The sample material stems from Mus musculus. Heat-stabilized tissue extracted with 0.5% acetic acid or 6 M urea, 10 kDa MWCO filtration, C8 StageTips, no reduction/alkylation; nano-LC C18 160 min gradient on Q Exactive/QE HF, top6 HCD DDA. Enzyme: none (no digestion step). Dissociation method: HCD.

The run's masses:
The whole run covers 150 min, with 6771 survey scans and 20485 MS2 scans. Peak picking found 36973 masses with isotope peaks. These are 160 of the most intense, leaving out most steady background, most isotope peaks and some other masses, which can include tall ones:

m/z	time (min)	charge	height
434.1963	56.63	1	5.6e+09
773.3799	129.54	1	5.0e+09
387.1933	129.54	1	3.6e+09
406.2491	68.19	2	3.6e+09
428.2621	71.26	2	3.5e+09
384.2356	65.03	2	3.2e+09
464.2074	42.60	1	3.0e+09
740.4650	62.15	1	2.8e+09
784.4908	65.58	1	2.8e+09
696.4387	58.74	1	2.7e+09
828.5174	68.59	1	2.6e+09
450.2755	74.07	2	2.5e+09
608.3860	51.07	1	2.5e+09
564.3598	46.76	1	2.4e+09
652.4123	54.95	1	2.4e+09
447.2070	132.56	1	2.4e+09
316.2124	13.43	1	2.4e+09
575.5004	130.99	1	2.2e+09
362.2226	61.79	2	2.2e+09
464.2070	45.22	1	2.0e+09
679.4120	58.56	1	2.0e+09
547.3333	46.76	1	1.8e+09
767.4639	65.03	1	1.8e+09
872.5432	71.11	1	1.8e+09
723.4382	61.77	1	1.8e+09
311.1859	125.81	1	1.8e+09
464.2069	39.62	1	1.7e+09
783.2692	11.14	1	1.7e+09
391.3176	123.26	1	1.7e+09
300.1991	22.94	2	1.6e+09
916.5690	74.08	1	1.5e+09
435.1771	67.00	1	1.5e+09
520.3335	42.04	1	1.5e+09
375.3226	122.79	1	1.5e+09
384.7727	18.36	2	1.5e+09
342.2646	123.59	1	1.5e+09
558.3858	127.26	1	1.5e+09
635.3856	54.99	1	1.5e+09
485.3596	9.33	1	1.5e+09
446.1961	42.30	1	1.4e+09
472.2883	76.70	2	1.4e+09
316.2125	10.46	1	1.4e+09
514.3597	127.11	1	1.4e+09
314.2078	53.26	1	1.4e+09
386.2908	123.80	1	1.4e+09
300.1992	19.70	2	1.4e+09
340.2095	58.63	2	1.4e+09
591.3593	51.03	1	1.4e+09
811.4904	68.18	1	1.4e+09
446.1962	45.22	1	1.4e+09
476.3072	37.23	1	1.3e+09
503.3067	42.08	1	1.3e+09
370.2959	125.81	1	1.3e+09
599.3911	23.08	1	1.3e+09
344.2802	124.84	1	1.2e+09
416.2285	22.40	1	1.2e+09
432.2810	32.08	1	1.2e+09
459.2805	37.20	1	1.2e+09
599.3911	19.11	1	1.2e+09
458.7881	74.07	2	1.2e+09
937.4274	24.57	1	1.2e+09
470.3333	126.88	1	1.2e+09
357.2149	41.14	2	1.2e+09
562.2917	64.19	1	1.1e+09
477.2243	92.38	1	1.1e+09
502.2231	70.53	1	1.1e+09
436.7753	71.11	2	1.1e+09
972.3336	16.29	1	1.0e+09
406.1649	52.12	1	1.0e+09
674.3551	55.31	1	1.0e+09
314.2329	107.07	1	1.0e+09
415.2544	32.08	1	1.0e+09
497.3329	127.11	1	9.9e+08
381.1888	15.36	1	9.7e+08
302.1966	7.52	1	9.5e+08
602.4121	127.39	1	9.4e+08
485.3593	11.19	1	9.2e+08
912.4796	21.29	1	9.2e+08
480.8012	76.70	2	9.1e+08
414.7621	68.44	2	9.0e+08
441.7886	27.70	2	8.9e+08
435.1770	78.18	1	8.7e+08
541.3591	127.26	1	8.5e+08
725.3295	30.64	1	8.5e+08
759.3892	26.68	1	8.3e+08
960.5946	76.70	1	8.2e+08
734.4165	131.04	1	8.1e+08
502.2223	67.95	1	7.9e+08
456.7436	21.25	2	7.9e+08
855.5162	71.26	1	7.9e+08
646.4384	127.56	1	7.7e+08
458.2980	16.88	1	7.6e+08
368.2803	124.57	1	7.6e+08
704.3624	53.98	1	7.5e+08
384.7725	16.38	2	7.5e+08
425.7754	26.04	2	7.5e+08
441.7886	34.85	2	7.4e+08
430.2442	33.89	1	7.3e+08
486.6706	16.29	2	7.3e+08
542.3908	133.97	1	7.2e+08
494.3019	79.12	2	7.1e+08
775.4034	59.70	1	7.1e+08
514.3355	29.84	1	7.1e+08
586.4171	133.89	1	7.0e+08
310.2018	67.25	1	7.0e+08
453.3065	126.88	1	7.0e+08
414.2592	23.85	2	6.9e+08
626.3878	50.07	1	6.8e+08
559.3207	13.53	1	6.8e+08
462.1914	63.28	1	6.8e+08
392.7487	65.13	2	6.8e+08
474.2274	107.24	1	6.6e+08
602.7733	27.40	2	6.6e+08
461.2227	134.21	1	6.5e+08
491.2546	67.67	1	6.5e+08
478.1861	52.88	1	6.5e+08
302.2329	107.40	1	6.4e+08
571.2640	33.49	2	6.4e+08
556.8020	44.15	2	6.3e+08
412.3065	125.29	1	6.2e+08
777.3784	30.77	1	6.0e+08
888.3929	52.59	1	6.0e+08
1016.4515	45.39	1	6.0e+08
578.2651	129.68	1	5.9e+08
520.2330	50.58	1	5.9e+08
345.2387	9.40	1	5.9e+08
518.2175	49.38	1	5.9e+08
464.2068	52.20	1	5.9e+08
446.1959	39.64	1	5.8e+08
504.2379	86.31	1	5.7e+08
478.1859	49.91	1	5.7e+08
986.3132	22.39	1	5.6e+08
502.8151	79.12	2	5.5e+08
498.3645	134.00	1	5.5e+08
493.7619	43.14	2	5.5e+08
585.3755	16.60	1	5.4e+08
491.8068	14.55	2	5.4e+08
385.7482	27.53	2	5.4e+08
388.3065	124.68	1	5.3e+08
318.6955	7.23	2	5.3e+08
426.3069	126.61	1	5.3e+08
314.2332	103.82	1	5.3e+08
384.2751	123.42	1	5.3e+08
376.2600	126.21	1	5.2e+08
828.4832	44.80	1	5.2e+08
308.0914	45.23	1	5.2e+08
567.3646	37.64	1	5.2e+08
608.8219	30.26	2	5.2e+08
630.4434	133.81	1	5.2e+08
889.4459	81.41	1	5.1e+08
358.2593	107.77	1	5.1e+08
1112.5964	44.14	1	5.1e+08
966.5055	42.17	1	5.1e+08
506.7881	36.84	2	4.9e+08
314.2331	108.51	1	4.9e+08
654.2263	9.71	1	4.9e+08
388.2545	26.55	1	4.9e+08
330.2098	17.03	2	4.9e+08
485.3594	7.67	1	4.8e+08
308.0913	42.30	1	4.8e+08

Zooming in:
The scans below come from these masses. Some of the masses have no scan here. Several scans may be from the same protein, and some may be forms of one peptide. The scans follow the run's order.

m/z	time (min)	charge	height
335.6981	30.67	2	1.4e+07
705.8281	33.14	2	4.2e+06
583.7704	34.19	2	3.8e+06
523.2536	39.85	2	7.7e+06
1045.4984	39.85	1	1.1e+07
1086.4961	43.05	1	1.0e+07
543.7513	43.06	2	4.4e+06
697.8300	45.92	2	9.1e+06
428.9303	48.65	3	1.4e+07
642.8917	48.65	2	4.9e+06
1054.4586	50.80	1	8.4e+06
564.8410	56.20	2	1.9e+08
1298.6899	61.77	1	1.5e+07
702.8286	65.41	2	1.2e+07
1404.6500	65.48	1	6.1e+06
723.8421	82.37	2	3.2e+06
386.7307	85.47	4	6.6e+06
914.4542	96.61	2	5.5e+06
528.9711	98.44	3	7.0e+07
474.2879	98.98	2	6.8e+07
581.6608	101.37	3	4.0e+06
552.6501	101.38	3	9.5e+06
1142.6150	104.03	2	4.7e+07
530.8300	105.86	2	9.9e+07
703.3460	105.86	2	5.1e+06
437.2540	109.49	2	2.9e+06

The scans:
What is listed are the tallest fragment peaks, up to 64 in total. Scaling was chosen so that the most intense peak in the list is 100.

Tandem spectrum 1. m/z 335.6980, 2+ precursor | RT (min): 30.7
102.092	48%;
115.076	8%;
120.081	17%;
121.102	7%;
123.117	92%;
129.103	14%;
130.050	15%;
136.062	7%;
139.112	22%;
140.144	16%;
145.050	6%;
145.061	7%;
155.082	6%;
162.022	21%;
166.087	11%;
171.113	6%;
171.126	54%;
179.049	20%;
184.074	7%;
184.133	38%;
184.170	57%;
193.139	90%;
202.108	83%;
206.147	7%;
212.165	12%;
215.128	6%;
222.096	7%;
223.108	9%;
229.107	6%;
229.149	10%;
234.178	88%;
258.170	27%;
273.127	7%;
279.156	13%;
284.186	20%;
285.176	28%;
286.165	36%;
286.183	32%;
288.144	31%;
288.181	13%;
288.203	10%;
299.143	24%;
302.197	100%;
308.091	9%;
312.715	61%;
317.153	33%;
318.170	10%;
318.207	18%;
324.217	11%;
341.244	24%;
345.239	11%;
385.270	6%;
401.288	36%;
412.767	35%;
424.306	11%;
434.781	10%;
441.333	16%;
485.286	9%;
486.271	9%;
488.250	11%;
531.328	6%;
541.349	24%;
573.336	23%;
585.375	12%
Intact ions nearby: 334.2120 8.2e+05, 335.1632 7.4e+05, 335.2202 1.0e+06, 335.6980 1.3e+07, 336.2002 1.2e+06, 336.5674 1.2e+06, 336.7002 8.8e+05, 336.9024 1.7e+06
Peptide call: unassigned

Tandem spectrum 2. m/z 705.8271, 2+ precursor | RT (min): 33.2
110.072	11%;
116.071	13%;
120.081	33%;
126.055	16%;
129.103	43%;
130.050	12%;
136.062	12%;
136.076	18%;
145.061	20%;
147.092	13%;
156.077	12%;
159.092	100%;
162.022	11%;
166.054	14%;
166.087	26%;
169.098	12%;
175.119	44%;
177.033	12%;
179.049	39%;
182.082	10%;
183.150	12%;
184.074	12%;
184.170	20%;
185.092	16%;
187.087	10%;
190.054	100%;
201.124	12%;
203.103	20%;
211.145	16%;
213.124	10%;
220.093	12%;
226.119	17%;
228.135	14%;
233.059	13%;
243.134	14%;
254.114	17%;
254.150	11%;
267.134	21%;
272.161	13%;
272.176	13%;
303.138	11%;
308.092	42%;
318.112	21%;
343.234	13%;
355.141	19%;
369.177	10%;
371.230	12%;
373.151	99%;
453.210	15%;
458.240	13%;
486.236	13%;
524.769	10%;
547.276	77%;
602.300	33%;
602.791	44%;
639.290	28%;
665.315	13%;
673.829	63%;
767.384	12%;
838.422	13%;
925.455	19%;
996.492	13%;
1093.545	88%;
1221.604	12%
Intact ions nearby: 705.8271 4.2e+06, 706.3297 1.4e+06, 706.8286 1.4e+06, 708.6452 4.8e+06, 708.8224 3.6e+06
Peptide call: (ac)-M(ox)QPASAKWYDR, confident
Assigned peaks:
190.054	b1
159.092	imm(W)
1093.545	y9
547.276	y9^2+
673.829	parent-CH4SO^2+
175.119	y1
602.791	y10-NH3^2+
602.300	y10-H2O^2+
639.290	y4
318.112	b2
925.455	y7
136.076	imm(Y)
254.114	b2-CH4SO
226.119	internal QP
453.210	y3
838.422	y6
996.492	y8
169.098	internal PA
767.384	y5
1221.604	y10

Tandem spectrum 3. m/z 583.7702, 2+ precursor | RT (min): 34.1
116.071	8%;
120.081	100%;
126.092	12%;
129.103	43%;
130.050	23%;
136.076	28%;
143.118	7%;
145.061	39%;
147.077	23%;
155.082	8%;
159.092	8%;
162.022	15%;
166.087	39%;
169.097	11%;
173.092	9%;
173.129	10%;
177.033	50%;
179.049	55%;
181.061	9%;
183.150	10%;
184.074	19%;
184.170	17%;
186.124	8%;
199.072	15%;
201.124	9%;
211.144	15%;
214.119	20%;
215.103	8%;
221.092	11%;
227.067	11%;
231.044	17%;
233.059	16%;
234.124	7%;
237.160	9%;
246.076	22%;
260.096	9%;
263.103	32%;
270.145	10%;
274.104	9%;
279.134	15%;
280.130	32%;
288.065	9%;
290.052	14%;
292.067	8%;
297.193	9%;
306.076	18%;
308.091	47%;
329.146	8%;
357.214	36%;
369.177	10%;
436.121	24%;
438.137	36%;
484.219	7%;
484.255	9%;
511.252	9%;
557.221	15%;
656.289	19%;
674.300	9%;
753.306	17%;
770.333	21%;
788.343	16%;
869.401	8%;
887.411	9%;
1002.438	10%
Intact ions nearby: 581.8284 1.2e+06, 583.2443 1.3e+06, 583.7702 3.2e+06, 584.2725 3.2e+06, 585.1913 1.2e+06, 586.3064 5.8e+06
Peptide call: EDSKDVNVNF, probable
Assigned peaks:
120.081	imm(F)
166.087	y1
263.103	y2-NH3
280.130	y2
770.333	b7-H2O
656.289	b6-H2O
788.343	b7
557.221	b5-H2O
227.067	b2-H2O
674.300	b6
887.411	b8
329.146	internal DVN
869.401	b8-H2O

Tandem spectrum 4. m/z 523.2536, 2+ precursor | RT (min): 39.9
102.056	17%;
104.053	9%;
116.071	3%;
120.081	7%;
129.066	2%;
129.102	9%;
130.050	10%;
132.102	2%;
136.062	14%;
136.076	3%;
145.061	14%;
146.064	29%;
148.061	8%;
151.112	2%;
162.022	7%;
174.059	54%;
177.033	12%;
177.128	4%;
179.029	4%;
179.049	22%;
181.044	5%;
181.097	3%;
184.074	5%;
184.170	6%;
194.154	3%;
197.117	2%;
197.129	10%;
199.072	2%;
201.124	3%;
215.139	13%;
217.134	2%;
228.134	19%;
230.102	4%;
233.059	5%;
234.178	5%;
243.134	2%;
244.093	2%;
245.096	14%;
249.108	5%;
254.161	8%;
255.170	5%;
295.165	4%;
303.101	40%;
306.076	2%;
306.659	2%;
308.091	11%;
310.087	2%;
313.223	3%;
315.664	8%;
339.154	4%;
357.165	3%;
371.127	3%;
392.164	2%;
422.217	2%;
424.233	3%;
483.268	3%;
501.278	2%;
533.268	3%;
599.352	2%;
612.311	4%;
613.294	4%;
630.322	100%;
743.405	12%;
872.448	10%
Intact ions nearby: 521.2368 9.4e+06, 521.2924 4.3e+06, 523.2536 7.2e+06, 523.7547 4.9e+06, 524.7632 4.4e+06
Peptide call: (ac)-MEIPRQTE, confident
Assigned peaks:
630.322	y5
174.059	b1
303.101	b2
146.064	a1
102.056	imm(E)
215.139	internal EI-CO
743.405	y6
130.050	y1-H2O
872.448	y7
104.053	imm(M)
315.664	y5^2+
254.161	internal PR
148.061	y1
249.108	y2
613.294	y5-NH3
612.311	y5-H2O
483.268	internal PRQT
533.268	y4
243.134	internal EI
306.659	y5-H2O^2+

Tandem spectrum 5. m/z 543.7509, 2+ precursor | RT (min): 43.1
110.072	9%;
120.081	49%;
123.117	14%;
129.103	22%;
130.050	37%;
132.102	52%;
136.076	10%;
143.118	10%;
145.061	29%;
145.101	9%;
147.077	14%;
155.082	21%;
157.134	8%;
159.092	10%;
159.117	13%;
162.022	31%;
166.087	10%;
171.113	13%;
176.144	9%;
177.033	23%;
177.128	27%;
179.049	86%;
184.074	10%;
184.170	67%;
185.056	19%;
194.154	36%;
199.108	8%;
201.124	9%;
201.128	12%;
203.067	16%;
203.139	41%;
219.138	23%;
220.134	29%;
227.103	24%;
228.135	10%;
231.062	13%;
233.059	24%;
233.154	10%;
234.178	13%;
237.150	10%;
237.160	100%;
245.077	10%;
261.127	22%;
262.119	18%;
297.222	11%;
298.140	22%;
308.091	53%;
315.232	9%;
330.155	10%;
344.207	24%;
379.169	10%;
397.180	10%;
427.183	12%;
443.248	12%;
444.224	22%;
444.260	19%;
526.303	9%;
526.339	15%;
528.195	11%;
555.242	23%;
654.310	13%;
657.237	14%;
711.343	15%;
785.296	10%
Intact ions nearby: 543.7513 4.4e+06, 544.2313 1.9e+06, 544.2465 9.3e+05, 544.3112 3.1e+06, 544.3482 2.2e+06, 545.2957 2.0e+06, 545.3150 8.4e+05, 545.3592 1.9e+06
Peptide call: DDPEAEQVAL, probable
Assigned peaks:
132.102	y1
203.139	y2
203.067	a2
657.237	b6
231.062	b2
528.195	b5
785.296	b7

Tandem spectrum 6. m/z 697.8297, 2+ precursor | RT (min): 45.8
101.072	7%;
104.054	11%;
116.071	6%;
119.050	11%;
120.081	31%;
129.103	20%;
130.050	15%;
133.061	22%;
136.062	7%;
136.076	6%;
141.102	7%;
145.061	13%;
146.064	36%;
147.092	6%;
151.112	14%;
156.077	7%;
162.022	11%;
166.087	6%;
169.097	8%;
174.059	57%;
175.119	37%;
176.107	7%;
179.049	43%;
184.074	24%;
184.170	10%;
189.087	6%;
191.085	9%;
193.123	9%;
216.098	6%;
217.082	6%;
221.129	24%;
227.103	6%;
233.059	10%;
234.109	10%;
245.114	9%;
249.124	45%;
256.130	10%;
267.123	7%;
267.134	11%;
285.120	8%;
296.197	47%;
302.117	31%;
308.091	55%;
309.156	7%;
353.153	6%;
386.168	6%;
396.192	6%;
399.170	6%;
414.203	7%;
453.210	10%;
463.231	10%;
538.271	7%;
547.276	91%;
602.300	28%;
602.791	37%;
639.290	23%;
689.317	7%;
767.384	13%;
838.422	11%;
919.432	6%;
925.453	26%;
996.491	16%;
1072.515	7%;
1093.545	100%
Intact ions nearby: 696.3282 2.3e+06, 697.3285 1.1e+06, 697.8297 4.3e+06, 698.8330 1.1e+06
Against scan 2, this peptide measures about 15.99 Da lighter. Shared peaks include scan 2's y3, y4, y5, y6, y7, y8, y9 and y9^2+. Moved by the same mass: that scan's b1 to 174.059, b2 to 302.117.
Peptide call: (ac)-MQPASAKWYDR, confident
Assigned peaks:
1093.545	y9
547.276	y9^2+
174.059	b1
175.119	y1
602.791	y10-NH3^2+
146.064	a1
302.117	b2
602.300	y10-H2O^2+
925.453	y7
639.290	y4
996.491	y8
767.384	y5
104.054	imm(M)
838.422	y6
453.210	y3
256.130	internal PAS
463.231	y7^2+
169.097	internal PA
689.317	parent-NH3^2+
101.072	imm(Q)
141.102	internal PA-CO
538.271	y9-H2O^2+
136.076	imm(Y)
399.170	b3

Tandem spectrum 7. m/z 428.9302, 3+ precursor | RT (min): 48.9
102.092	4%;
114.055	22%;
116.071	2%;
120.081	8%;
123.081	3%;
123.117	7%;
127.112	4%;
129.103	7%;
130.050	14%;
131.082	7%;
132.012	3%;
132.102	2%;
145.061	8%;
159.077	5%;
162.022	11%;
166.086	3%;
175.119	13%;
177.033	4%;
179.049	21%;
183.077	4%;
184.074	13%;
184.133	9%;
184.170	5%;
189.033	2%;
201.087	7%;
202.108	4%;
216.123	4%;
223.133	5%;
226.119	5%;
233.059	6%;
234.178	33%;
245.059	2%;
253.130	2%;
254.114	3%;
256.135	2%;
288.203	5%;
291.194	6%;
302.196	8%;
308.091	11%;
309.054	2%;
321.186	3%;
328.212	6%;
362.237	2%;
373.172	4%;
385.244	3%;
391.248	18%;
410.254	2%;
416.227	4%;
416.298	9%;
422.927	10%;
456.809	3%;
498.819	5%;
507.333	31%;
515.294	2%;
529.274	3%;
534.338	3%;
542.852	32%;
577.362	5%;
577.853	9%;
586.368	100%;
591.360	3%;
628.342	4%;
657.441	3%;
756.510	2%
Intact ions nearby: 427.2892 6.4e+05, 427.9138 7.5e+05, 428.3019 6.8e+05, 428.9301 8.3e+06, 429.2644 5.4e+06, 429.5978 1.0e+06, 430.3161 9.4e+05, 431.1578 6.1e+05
Peptide call: (ac)-ASATRVIQKLR, confident
Assigned peaks:
586.368	y10^2+
542.852	y9^2+
507.333	y8^2+
114.055	b1
391.248	y10^3+
175.119	y1
422.927	parent-H2O^3+
416.298	y3
577.853	y10-NH3^2+
201.087	b2
131.082	internal SA-CO
577.362	y10-H2O^2+
498.819	y8-NH3^2+
288.203	y2
159.077	internal SA
373.172	b4
183.077	b2-H2O
416.227	internal SATR
628.342	b6
456.809	y7^2+
254.114	b3-H2O
534.338	y9-NH3^2+
657.441	y5
529.274	b5
256.135	b5-H2O^2+
756.510	y6
362.237	y9^3+

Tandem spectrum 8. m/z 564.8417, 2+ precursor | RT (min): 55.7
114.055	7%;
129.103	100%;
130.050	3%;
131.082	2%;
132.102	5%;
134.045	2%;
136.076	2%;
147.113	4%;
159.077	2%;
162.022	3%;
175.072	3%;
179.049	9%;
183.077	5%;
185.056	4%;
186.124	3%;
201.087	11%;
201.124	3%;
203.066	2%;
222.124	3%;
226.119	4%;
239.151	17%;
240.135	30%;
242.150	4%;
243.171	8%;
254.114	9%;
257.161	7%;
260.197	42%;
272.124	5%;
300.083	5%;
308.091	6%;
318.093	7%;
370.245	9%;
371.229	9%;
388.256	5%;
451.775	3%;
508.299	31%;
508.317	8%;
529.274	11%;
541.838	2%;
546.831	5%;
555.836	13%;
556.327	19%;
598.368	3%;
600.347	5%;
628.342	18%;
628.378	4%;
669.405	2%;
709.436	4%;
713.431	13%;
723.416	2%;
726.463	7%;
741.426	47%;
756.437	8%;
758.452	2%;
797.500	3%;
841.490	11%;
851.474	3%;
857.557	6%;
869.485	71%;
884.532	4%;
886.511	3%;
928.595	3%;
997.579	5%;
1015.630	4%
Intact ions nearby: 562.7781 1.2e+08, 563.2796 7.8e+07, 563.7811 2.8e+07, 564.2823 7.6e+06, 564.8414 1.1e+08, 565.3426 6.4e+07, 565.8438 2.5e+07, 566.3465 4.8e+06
Against scan 7, this peptide measures about 156.10 Da lighter. Recurring here: scan 7's b1, b2, b5 and b6. Shifted by that mass, divided by the ion's charge: scan 7's y2 to 132.102 (y1 here), y3 to 260.197 (y2 here), y10^2+ to 508.317 (y9^2+ here).
Peptide call: (ac)-ASATRVIQKL, confident
Assigned peaks:
869.485	b8
741.426	b7
260.197	y2
556.327	parent-NH3^2+
628.342	b6
713.431	a7
555.836	parent-H2O^2+
201.087	b2
841.490	a8
529.274	b5
254.114	b3-H2O
371.229	y3-NH3
370.245	y6-NH3^2+
243.171	y2-NH3
508.317	y9^2+
114.055	b1
257.161	internal QK
857.557	y7
997.579	b9
183.077	b2-H2O
388.256	y3
600.347	a6
132.102	y1
272.124	b3
242.150	internal IQ
1015.630	y9
928.595	y8
851.474	b8-H2O
159.077	internal SA
723.416	b7-H2O
131.082	internal SA-CO

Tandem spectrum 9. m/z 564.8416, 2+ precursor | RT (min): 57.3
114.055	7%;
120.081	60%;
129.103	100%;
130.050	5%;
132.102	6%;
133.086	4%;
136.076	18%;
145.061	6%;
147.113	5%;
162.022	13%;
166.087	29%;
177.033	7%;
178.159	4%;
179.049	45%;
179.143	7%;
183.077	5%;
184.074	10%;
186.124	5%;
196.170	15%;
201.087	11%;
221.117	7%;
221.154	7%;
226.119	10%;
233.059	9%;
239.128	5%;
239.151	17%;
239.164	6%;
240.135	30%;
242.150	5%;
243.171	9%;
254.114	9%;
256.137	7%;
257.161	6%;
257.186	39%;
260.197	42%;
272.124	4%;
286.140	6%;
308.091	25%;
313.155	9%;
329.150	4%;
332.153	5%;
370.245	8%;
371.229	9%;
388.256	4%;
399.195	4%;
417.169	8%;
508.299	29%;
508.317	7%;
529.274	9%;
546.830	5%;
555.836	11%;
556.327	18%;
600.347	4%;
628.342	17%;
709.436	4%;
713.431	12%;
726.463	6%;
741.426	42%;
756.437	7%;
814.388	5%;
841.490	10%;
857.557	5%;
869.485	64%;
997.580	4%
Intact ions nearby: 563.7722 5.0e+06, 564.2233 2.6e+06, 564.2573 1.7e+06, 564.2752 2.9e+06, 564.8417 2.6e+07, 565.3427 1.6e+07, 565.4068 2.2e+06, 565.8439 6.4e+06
Same precursor as scan 8, but 2 min later. Recurring here: scan 8's b7, b8, b9, y1, y2, y3, y7 and y9^2+.
Peptide call: (ac)-ASATRVIQKL, confident
Assigned peaks:
869.485	b8
741.426	b7
260.197	y2
556.327	parent-NH3^2+
628.342	b6
713.431	a7
201.087	b2
555.836	parent-H2O^2+
841.490	a8
371.229	y3-NH3
529.274	b5
254.114	b3-H2O
243.171	y2-NH3
370.245	y6-NH3^2+
508.317	y9^2+
114.055	b1
256.137	b5-H2O^2+
132.102	y1
183.077	b2-H2O
857.557	y7
272.124	b3
600.347	a6
997.580	b9
388.256	y3

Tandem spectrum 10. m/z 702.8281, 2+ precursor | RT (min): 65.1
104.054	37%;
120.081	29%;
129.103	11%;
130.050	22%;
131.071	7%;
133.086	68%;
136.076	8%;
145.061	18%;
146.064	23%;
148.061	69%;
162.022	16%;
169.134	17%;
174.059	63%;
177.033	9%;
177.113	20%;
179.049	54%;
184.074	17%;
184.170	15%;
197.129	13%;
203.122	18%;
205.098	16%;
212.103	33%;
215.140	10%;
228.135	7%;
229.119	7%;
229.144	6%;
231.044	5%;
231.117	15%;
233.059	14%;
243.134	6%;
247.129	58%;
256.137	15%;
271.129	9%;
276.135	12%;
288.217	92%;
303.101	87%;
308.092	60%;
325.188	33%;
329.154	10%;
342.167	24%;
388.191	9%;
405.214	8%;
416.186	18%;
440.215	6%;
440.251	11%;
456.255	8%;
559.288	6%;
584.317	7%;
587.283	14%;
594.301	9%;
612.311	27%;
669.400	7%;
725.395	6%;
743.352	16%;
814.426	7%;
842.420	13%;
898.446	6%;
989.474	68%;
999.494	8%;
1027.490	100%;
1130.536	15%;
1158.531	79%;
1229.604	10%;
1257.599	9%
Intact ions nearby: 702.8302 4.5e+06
Compared with scan 4, the neutral mass is about 359.15 Da heavier. Shared peaks include that scan's b1, b2 and y1. Moved by the same mass: that scan's y5 to 989.474 (y8 here).
Peptide call: (ac)-MEIPRQTEMVE, confident
Assigned peaks:
1027.490	b8
303.101	b2
1158.531	b9
148.061	y1
989.474	y8
174.059	b1
247.129	y2
104.054	imm(M)
612.311	internal PRQTE
146.064	a1
130.050	y1-H2O
416.186	b3
203.122	internal MV-CO
743.352	internal PRQTEM
1130.536	a9
231.117	internal MV
215.140	internal EI-CO
1229.604	a10
1257.599	b10
388.191	a3
999.494	a8
229.119	y2-H2O
898.446	b7
243.134	internal EI

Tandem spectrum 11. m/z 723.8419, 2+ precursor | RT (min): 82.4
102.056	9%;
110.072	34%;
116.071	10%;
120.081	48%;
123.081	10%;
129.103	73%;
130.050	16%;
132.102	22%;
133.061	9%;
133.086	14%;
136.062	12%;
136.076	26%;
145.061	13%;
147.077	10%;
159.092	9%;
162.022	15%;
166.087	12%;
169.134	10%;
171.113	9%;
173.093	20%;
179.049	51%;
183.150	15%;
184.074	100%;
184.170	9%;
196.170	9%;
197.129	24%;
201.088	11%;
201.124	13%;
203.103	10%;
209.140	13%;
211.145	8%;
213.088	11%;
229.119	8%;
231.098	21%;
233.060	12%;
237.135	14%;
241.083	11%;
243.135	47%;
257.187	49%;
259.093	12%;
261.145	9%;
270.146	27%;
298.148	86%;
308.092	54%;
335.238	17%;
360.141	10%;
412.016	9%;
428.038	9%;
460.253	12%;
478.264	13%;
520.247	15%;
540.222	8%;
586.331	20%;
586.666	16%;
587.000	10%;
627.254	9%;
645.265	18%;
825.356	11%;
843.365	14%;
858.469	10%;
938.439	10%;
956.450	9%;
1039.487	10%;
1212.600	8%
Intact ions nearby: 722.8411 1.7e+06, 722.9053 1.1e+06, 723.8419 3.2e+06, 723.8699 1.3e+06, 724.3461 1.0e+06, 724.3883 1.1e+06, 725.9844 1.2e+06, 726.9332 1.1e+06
Peptide call: DGHTFSPTLTEEL, probable
Assigned peaks:
120.081	imm(F)
243.135	y2-H2O
110.072	imm(H)
132.102	y1
645.265	b6
520.247	b10-H2O^2+
843.365	b8
145.061	a2
825.356	b8-H2O
938.439	b9-H2O
1039.487	b10-H2O
360.141	internal TEE
627.254	b6-H2O
261.145	y2
956.450	b9
102.056	imm(E)
540.222	b5-H2O

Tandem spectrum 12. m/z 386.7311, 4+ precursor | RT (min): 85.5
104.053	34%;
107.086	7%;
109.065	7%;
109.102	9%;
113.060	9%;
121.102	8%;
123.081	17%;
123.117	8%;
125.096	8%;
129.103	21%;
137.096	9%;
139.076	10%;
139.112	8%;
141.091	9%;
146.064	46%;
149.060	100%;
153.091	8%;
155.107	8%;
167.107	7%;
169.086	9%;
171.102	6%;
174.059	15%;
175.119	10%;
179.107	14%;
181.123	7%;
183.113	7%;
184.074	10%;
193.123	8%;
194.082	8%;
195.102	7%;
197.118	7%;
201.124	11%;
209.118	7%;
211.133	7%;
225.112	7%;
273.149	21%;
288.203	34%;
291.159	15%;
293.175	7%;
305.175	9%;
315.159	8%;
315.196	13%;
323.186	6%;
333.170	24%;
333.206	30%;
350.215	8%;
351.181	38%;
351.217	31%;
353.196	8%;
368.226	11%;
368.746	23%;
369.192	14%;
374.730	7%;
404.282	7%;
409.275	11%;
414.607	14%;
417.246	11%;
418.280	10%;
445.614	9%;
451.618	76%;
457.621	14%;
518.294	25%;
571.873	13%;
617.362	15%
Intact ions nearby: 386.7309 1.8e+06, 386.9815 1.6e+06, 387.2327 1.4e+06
Peptide call: (ac)-MEVKRLKVTELR, confident
Assigned peaks:
146.064	a1
104.053	imm(M)
288.203	y2
518.294	y4
617.362	y5
174.059	b1
414.607	y10^3+
457.621	y11^3+
571.873	y9^2+
417.246	y3
175.119	y1

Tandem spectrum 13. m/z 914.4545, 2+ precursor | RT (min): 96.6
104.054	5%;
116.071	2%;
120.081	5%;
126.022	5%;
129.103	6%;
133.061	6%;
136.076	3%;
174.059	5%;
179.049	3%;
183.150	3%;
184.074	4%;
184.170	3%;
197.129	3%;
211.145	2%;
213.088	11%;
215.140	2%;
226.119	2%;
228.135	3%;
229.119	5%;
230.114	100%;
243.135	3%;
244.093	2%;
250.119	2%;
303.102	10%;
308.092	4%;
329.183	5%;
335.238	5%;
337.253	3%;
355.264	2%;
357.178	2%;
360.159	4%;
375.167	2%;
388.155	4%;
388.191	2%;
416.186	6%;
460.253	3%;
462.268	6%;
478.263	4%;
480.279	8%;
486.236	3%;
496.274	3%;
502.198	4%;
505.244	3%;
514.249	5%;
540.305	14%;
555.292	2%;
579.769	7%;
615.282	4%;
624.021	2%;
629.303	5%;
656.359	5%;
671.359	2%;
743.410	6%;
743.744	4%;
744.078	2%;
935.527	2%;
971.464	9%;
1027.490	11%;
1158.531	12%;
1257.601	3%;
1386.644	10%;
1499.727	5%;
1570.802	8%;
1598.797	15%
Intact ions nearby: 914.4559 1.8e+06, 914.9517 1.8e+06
Compared with scan 10, the neutral mass is about 423.25 Da heavier. Shared peaks include that scan's b1, b2, b3, b8, b9 and b10.
Peptide call: (ac)-MEIPRQTEMVELVPN, confident
Assigned peaks:
230.114	y2
1598.797	b13
1158.531	b9
1027.490	b8
213.088	y2-NH3
303.102	b2
1386.644	b11
1570.802	a13
579.769	b9^2+
133.061	y1
416.186	b3
104.054	imm(M)
229.119	internal VE
629.303	b10^2+
1499.727	b12
329.183	y3
514.249	b8^2+
174.059	b1
360.159	internal EMV
505.244	b8-H2O^2+
1257.601	b10
183.150	internal IP-CO
243.135	internal EI
197.129	internal VP
388.191	a3
215.140	internal EI-CO
211.145	internal IP

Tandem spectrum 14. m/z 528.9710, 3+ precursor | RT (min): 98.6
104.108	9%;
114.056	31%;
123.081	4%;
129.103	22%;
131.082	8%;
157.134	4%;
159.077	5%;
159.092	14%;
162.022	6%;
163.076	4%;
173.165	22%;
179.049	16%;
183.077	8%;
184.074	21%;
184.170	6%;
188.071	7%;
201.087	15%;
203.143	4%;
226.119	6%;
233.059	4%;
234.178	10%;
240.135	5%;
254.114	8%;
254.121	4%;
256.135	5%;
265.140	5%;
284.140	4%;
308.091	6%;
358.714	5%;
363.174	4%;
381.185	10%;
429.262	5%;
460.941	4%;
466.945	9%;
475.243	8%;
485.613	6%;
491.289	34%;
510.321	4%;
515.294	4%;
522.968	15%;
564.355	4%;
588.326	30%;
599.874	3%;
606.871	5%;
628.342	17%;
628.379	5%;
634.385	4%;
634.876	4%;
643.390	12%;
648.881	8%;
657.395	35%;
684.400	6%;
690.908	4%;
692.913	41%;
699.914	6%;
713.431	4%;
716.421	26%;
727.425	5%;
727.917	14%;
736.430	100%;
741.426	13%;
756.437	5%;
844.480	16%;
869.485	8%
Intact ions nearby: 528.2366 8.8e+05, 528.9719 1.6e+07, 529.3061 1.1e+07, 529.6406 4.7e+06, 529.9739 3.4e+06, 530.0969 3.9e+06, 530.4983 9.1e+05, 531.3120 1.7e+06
Against scan 7, this peptide measures about 300.12 Da heavier. Shared peaks include scan 7's b1, b2 and b6. Moved by the same mass, divided by the ion's charge: scan 7's y1 to 475.243 (y3 here), y2 to 588.326 (y4 here), y3 to 716.421 (y5 here), y7^2+ to 606.871 (y9^2+ here), y8^2+ to 657.395 (y10^2+ here).
Peptide call: (ac)-ASATRVIQKLRNW, confident
Assigned peaks:
736.430	y12^2+
692.913	y11^2+
657.395	y10^2+
491.289	y12^3+
114.056	b1
588.326	y4
716.421	y5
628.342	b6
844.480	y6
201.087	b2
522.968	parent-H2O^3+
727.917	y12-NH3^2+
159.092	imm(W)
741.426	b7
183.077	b2-H2O
254.114	b3-H2O
475.243	y3
648.881	y10-NH3^2+
131.082	internal SA-CO
869.485	b8
684.400	y11-NH3^2+
606.871	y9^2+
358.714	y5^2+
256.135	b5-H2O^2+
265.140	b5^2+
727.425	y12-H2O^2+
159.077	internal SA
690.908	b12^2+
713.431	a7

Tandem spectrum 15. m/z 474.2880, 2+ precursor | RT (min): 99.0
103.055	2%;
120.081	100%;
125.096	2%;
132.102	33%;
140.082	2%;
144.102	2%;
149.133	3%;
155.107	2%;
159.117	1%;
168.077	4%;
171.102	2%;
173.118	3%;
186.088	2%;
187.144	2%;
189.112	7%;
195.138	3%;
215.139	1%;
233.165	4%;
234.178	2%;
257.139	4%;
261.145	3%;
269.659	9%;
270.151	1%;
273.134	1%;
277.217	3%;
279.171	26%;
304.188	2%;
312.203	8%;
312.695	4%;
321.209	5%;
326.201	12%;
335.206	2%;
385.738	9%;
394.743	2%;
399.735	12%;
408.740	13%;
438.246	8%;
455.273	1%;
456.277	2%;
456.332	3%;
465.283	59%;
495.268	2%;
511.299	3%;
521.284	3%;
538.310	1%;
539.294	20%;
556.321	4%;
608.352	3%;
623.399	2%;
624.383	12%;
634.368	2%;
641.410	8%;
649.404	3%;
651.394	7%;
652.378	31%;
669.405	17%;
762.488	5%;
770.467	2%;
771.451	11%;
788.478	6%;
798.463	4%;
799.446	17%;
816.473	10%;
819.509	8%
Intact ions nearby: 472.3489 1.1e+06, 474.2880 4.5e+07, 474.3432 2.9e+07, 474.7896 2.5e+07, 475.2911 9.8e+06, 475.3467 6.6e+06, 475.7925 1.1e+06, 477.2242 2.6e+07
Peptide call: QGLRTLFL, confident
Assigned peaks:
120.081	imm(F)
465.283	parent-H2O^2+
132.102	y1
652.378	b6-NH3
279.171	y2
539.294	b5-NH3
669.405	b6
799.446	b7-NH3
408.740	b7^2+
326.201	b6-H2O^2+
399.735	b7-H2O^2+
816.473	b7
269.659	b5-H2O^2+
641.410	a6
438.246	b4-NH3
819.509	y7
651.394	b6-H2O
788.478	a7
762.488	y6
556.321	b5
168.077	b2-H2O
798.463	b7-H2O
649.404	y5
335.206	b6^2+
187.144	internal TL-CO
186.088	b2
538.310	b5-H2O
270.151	b5-NH3^2+
455.273	b4
215.139	internal TL

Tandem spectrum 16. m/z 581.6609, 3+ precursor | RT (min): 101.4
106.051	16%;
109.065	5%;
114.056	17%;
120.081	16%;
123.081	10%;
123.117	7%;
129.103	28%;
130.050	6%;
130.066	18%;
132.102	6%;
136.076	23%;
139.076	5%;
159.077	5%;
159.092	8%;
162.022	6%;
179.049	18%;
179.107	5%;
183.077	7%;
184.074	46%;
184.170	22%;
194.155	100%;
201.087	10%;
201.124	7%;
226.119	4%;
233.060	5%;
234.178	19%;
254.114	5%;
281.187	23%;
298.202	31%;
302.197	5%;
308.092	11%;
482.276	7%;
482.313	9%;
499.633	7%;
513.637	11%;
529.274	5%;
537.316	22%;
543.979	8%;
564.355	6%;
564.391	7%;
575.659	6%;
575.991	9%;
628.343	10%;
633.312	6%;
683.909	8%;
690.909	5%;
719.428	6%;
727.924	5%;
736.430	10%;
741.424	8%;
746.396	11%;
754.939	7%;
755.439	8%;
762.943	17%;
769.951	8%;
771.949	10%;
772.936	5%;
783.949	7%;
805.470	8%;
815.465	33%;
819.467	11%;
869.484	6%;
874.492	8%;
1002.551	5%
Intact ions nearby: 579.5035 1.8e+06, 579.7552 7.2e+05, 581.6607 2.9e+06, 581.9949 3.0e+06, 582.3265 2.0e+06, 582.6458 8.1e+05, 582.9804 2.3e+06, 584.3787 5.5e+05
Compared with scan 14, the neutral mass is about 158.07 Da heavier. Shared peaks include scan 14's b1, b2, b6, b7, b8 and b12^2+. Shifted by that mass, divided by the ion's charge: scan 14's y3 to 633.312 (y5 here), y4 to 746.396 (y6 here), y5 to 874.492 (y7 here), y6 to 1002.551 (y8 here), y10^2+ to 736.430 (y12^2+ here).
Peptide call: (ac)-ASATRVIQKLRNWAS, confident
Assigned peaks:
815.465	y14^2+
114.056	b1
762.943	y13-H2O^2+
106.051	y1
819.467	b14^2+
746.396	y6
201.087	b2
628.343	b6
736.430	y12^2+
771.949	y13^2+
575.991	parent-NH3^3+
159.092	imm(W)
874.492	y7
543.979	y14^3+
741.424	b7
183.077	b2-H2O
783.949	b13^2+
633.312	y5
869.484	b8
575.659	parent-H2O^3+
690.909	b12^2+
159.077	y2-H2O
529.274	b5
1002.551	y8
727.924	y12-NH3^2+
254.114	b3-H2O

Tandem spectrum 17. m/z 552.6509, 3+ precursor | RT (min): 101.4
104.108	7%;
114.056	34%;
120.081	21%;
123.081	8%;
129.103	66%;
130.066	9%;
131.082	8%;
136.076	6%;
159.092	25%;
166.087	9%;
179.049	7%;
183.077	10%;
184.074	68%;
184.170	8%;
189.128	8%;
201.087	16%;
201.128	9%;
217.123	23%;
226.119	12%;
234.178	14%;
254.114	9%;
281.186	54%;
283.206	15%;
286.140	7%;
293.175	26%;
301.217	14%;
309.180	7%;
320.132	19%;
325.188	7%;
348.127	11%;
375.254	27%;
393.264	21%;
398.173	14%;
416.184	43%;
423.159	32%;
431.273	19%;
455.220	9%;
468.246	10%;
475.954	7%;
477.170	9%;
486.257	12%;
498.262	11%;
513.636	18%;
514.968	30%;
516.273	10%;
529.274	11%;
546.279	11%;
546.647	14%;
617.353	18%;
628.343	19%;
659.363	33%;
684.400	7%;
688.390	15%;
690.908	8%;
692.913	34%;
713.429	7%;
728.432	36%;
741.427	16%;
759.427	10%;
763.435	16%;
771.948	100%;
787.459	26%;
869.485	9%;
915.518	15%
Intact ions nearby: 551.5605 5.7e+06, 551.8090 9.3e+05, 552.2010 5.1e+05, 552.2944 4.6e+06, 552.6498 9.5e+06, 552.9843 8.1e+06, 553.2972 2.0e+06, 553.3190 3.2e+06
Against scan 14, the neutral mass is about 71.04 Da heavier. Shared peaks include that scan's b1, b2, b6, b7, b8 and b12^2+. Shifted by that mass, divided by the ion's charge: scan 14's y3 to 546.279 (y4 here), y4 to 659.363 (y5 here), y5 to 787.459 (y6 here), y6 to 915.518 (y7 here), y10^2+ to 692.913 (y11^2+ here).
Peptide call: (ac)-ASATRVIQKLRNWA, confident
Assigned peaks:
771.948	y13^2+
728.432	y12^2+
692.913	y11^2+
114.056	b1
659.363	y5
514.968	y13^3+
787.459	y6
159.092	imm(W)
628.343	b6
201.087	b2
741.427	b7
763.435	y13-NH3^2+
915.518	y7
546.647	parent-H2O^3+
546.279	y4
529.274	b5
183.077	b2-H2O
254.114	b3-H2O
869.485	b8
690.908	b12^2+
713.429	a7
684.400	y11-NH3^2+

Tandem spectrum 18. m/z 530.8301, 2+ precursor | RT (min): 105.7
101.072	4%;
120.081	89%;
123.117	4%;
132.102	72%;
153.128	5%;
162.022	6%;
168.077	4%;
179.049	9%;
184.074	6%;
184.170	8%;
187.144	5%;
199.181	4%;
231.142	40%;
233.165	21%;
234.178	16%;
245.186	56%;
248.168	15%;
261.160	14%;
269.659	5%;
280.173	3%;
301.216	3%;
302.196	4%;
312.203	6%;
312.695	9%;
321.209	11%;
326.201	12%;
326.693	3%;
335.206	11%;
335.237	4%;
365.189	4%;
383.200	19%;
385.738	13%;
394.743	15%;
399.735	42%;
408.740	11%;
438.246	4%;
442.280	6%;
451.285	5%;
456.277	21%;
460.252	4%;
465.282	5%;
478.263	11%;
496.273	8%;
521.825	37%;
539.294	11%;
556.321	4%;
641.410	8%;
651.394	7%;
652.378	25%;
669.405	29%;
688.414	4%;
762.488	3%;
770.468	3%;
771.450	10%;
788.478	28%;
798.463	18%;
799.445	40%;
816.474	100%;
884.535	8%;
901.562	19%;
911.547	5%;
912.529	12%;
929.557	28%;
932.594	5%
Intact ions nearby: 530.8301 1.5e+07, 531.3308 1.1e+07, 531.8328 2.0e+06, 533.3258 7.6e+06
Compared with scan 15, this peptide measures about 113.08 Da heavier. Recurring here: that scan's b5, b6, b6^2+, b7, b7^2+ and y1. Shifted by that mass: scan 15's y5 to 762.488 (y6 here), y7 to 932.594 (y8 here).
Peptide call: QGLRTLFLL, confident
Assigned peaks:
816.474	b7
120.081	imm(F)
132.102	y1
245.186	y2
399.735	b7-H2O^2+
799.445	b7-NH3
521.825	parent-H2O^2+
669.405	b6
929.557	b8
788.478	a7
652.378	b6-NH3
456.277	b8-H2O^2+
233.165	internal LF-CO
901.562	a8
798.463	b7-H2O
261.160	internal LF
912.529	b8-NH3
326.201	b6-H2O^2+
408.740	b7^2+
335.206	b6^2+
539.294	b5-NH3
641.410	a6
651.394	b6-H2O
269.659	b5-H2O^2+
932.594	y8
911.547	b8-H2O
465.282	b8^2+
556.321	b5
438.246	b4-NH3
101.072	a1
168.077	b2-H2O
326.693	b6-NH3^2+
762.488	y6

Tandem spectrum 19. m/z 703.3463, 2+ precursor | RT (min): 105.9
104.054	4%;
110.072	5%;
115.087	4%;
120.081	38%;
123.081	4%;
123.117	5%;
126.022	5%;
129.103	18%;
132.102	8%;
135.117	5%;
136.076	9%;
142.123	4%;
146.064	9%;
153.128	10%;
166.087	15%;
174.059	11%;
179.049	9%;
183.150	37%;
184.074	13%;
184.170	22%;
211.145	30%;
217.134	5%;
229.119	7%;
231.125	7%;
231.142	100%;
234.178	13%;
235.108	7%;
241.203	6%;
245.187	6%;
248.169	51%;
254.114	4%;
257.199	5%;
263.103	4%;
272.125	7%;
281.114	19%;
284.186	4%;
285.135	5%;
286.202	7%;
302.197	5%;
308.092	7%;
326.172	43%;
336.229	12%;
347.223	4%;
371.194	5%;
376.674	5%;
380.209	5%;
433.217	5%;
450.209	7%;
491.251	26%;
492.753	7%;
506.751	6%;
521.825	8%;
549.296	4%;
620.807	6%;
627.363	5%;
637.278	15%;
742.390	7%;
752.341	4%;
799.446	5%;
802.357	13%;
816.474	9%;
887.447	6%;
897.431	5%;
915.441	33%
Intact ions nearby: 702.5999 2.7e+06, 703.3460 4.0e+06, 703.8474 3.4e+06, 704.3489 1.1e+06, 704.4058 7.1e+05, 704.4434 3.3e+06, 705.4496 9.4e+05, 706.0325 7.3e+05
Peptide call: (ac)-MDTKHFLPLDF, confident
Assigned peaks:
326.172	internal PLD
120.081	imm(F)
915.441	b7
491.251	y4
281.114	y2
166.087	y1
637.278	b5-H2O
802.357	b6
174.059	b1
146.064	a1
620.807	b10^2+
506.751	b8^2+
887.447	a7
897.431	b7-H2O
110.072	imm(H)
104.054	imm(M)
263.103	y2-H2O

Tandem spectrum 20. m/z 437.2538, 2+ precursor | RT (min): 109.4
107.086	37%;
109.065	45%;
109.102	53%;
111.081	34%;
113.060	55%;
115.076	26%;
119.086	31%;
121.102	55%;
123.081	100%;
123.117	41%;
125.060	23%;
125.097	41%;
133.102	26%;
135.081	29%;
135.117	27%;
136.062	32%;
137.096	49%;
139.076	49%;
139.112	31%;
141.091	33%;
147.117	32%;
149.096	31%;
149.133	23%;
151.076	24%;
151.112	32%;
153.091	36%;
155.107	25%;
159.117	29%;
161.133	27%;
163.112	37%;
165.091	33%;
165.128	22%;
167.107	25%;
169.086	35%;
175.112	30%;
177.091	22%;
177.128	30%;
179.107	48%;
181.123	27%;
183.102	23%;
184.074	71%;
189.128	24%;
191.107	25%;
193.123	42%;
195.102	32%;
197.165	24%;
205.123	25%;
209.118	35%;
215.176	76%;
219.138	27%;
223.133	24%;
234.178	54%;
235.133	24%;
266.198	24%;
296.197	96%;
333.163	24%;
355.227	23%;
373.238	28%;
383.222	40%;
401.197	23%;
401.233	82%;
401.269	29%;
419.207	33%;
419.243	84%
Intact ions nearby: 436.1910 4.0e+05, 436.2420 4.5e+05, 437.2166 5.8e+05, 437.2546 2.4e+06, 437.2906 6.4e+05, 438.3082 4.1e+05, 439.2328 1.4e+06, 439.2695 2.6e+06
Peptide call: none found

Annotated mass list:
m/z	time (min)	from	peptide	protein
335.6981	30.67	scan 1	not assigned	-
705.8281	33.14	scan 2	(ac)-M(ox)QPASAKWYDR	Ptges3
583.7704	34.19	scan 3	EDSKDVNVNF	Ptges3
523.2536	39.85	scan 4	(ac)-MEIPRQTE	Slc38a3
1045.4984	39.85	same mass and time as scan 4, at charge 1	(ac)-MEIPRQTE	Slc38a3
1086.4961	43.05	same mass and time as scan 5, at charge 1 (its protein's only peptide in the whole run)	DDPEAEQVAL	Ahsg (rests on one peptide)
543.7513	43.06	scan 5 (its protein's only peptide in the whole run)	DDPEAEQVAL	Ahsg (rests on one peptide)
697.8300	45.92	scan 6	(ac)-MQPASAKWYDR	Ptges3
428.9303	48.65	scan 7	(ac)-ASATRVIQKLR	Ndufa7
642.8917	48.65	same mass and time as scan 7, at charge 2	(ac)-ASATRVIQKLR	Ndufa7
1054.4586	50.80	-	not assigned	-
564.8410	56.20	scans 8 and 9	(ac)-ASATRVIQKL	Ndufa7
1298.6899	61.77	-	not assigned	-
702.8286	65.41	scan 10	(ac)-MEIPRQTEMVE	Slc38a3
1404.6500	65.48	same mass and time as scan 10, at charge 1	(ac)-MEIPRQTEMVE	Slc38a3
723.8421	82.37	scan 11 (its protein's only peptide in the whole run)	DGHTFSPTLTEEL	Acss2 (rests on one peptide)
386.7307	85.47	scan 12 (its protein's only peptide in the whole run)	(ac)-MEVKRLKVTELR	Hnrnpul2 (rests on one peptide)
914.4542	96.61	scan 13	(ac)-MEIPRQTEMVELVPN	Slc38a3
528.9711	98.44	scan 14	(ac)-ASATRVIQKLRNW	Ndufa7
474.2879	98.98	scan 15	QGLRTLFL	Ambp
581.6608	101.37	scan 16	(ac)-ASATRVIQKLRNWAS	Ndufa7
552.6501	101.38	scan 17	(ac)-ASATRVIQKLRNWA	Ndufa7
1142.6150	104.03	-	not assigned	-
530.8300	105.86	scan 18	QGLRTLFLL	Ambp
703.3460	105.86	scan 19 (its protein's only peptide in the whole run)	(ac)-MDTKHFLPLDF	Rxra (rests on one peptide)
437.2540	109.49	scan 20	not assigned	-

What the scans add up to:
- Scans 2, 3 and 6: 2 peptides of Prostaglandin E synthase 3 (Ptges3, Q9R0Q7). These scans cover residues 1-11 and 22-31 of its 160 residues.
- Scans 4, 10 and 13: 3 peptides of Sodium-coupled neutral amino acid transporter 3 (Slc38a3, Q9DCP2). These scans cover residues 1-15 of its 505 residues.
- Scans 7, 8, 9, 14, 16 and 17: 5 peptides of NADH dehydrogenase [ubiquinone] 1 alpha subcomplex subunit 7 (Ndufa7, Q9Z1P6). These scans cover residues 2-16 of its 113 residues.
- Scans 15 and 18: 2 peptides of Protein AMBP (Ambp, Q07456). These scans cover residues 2-10 of its 349 residues.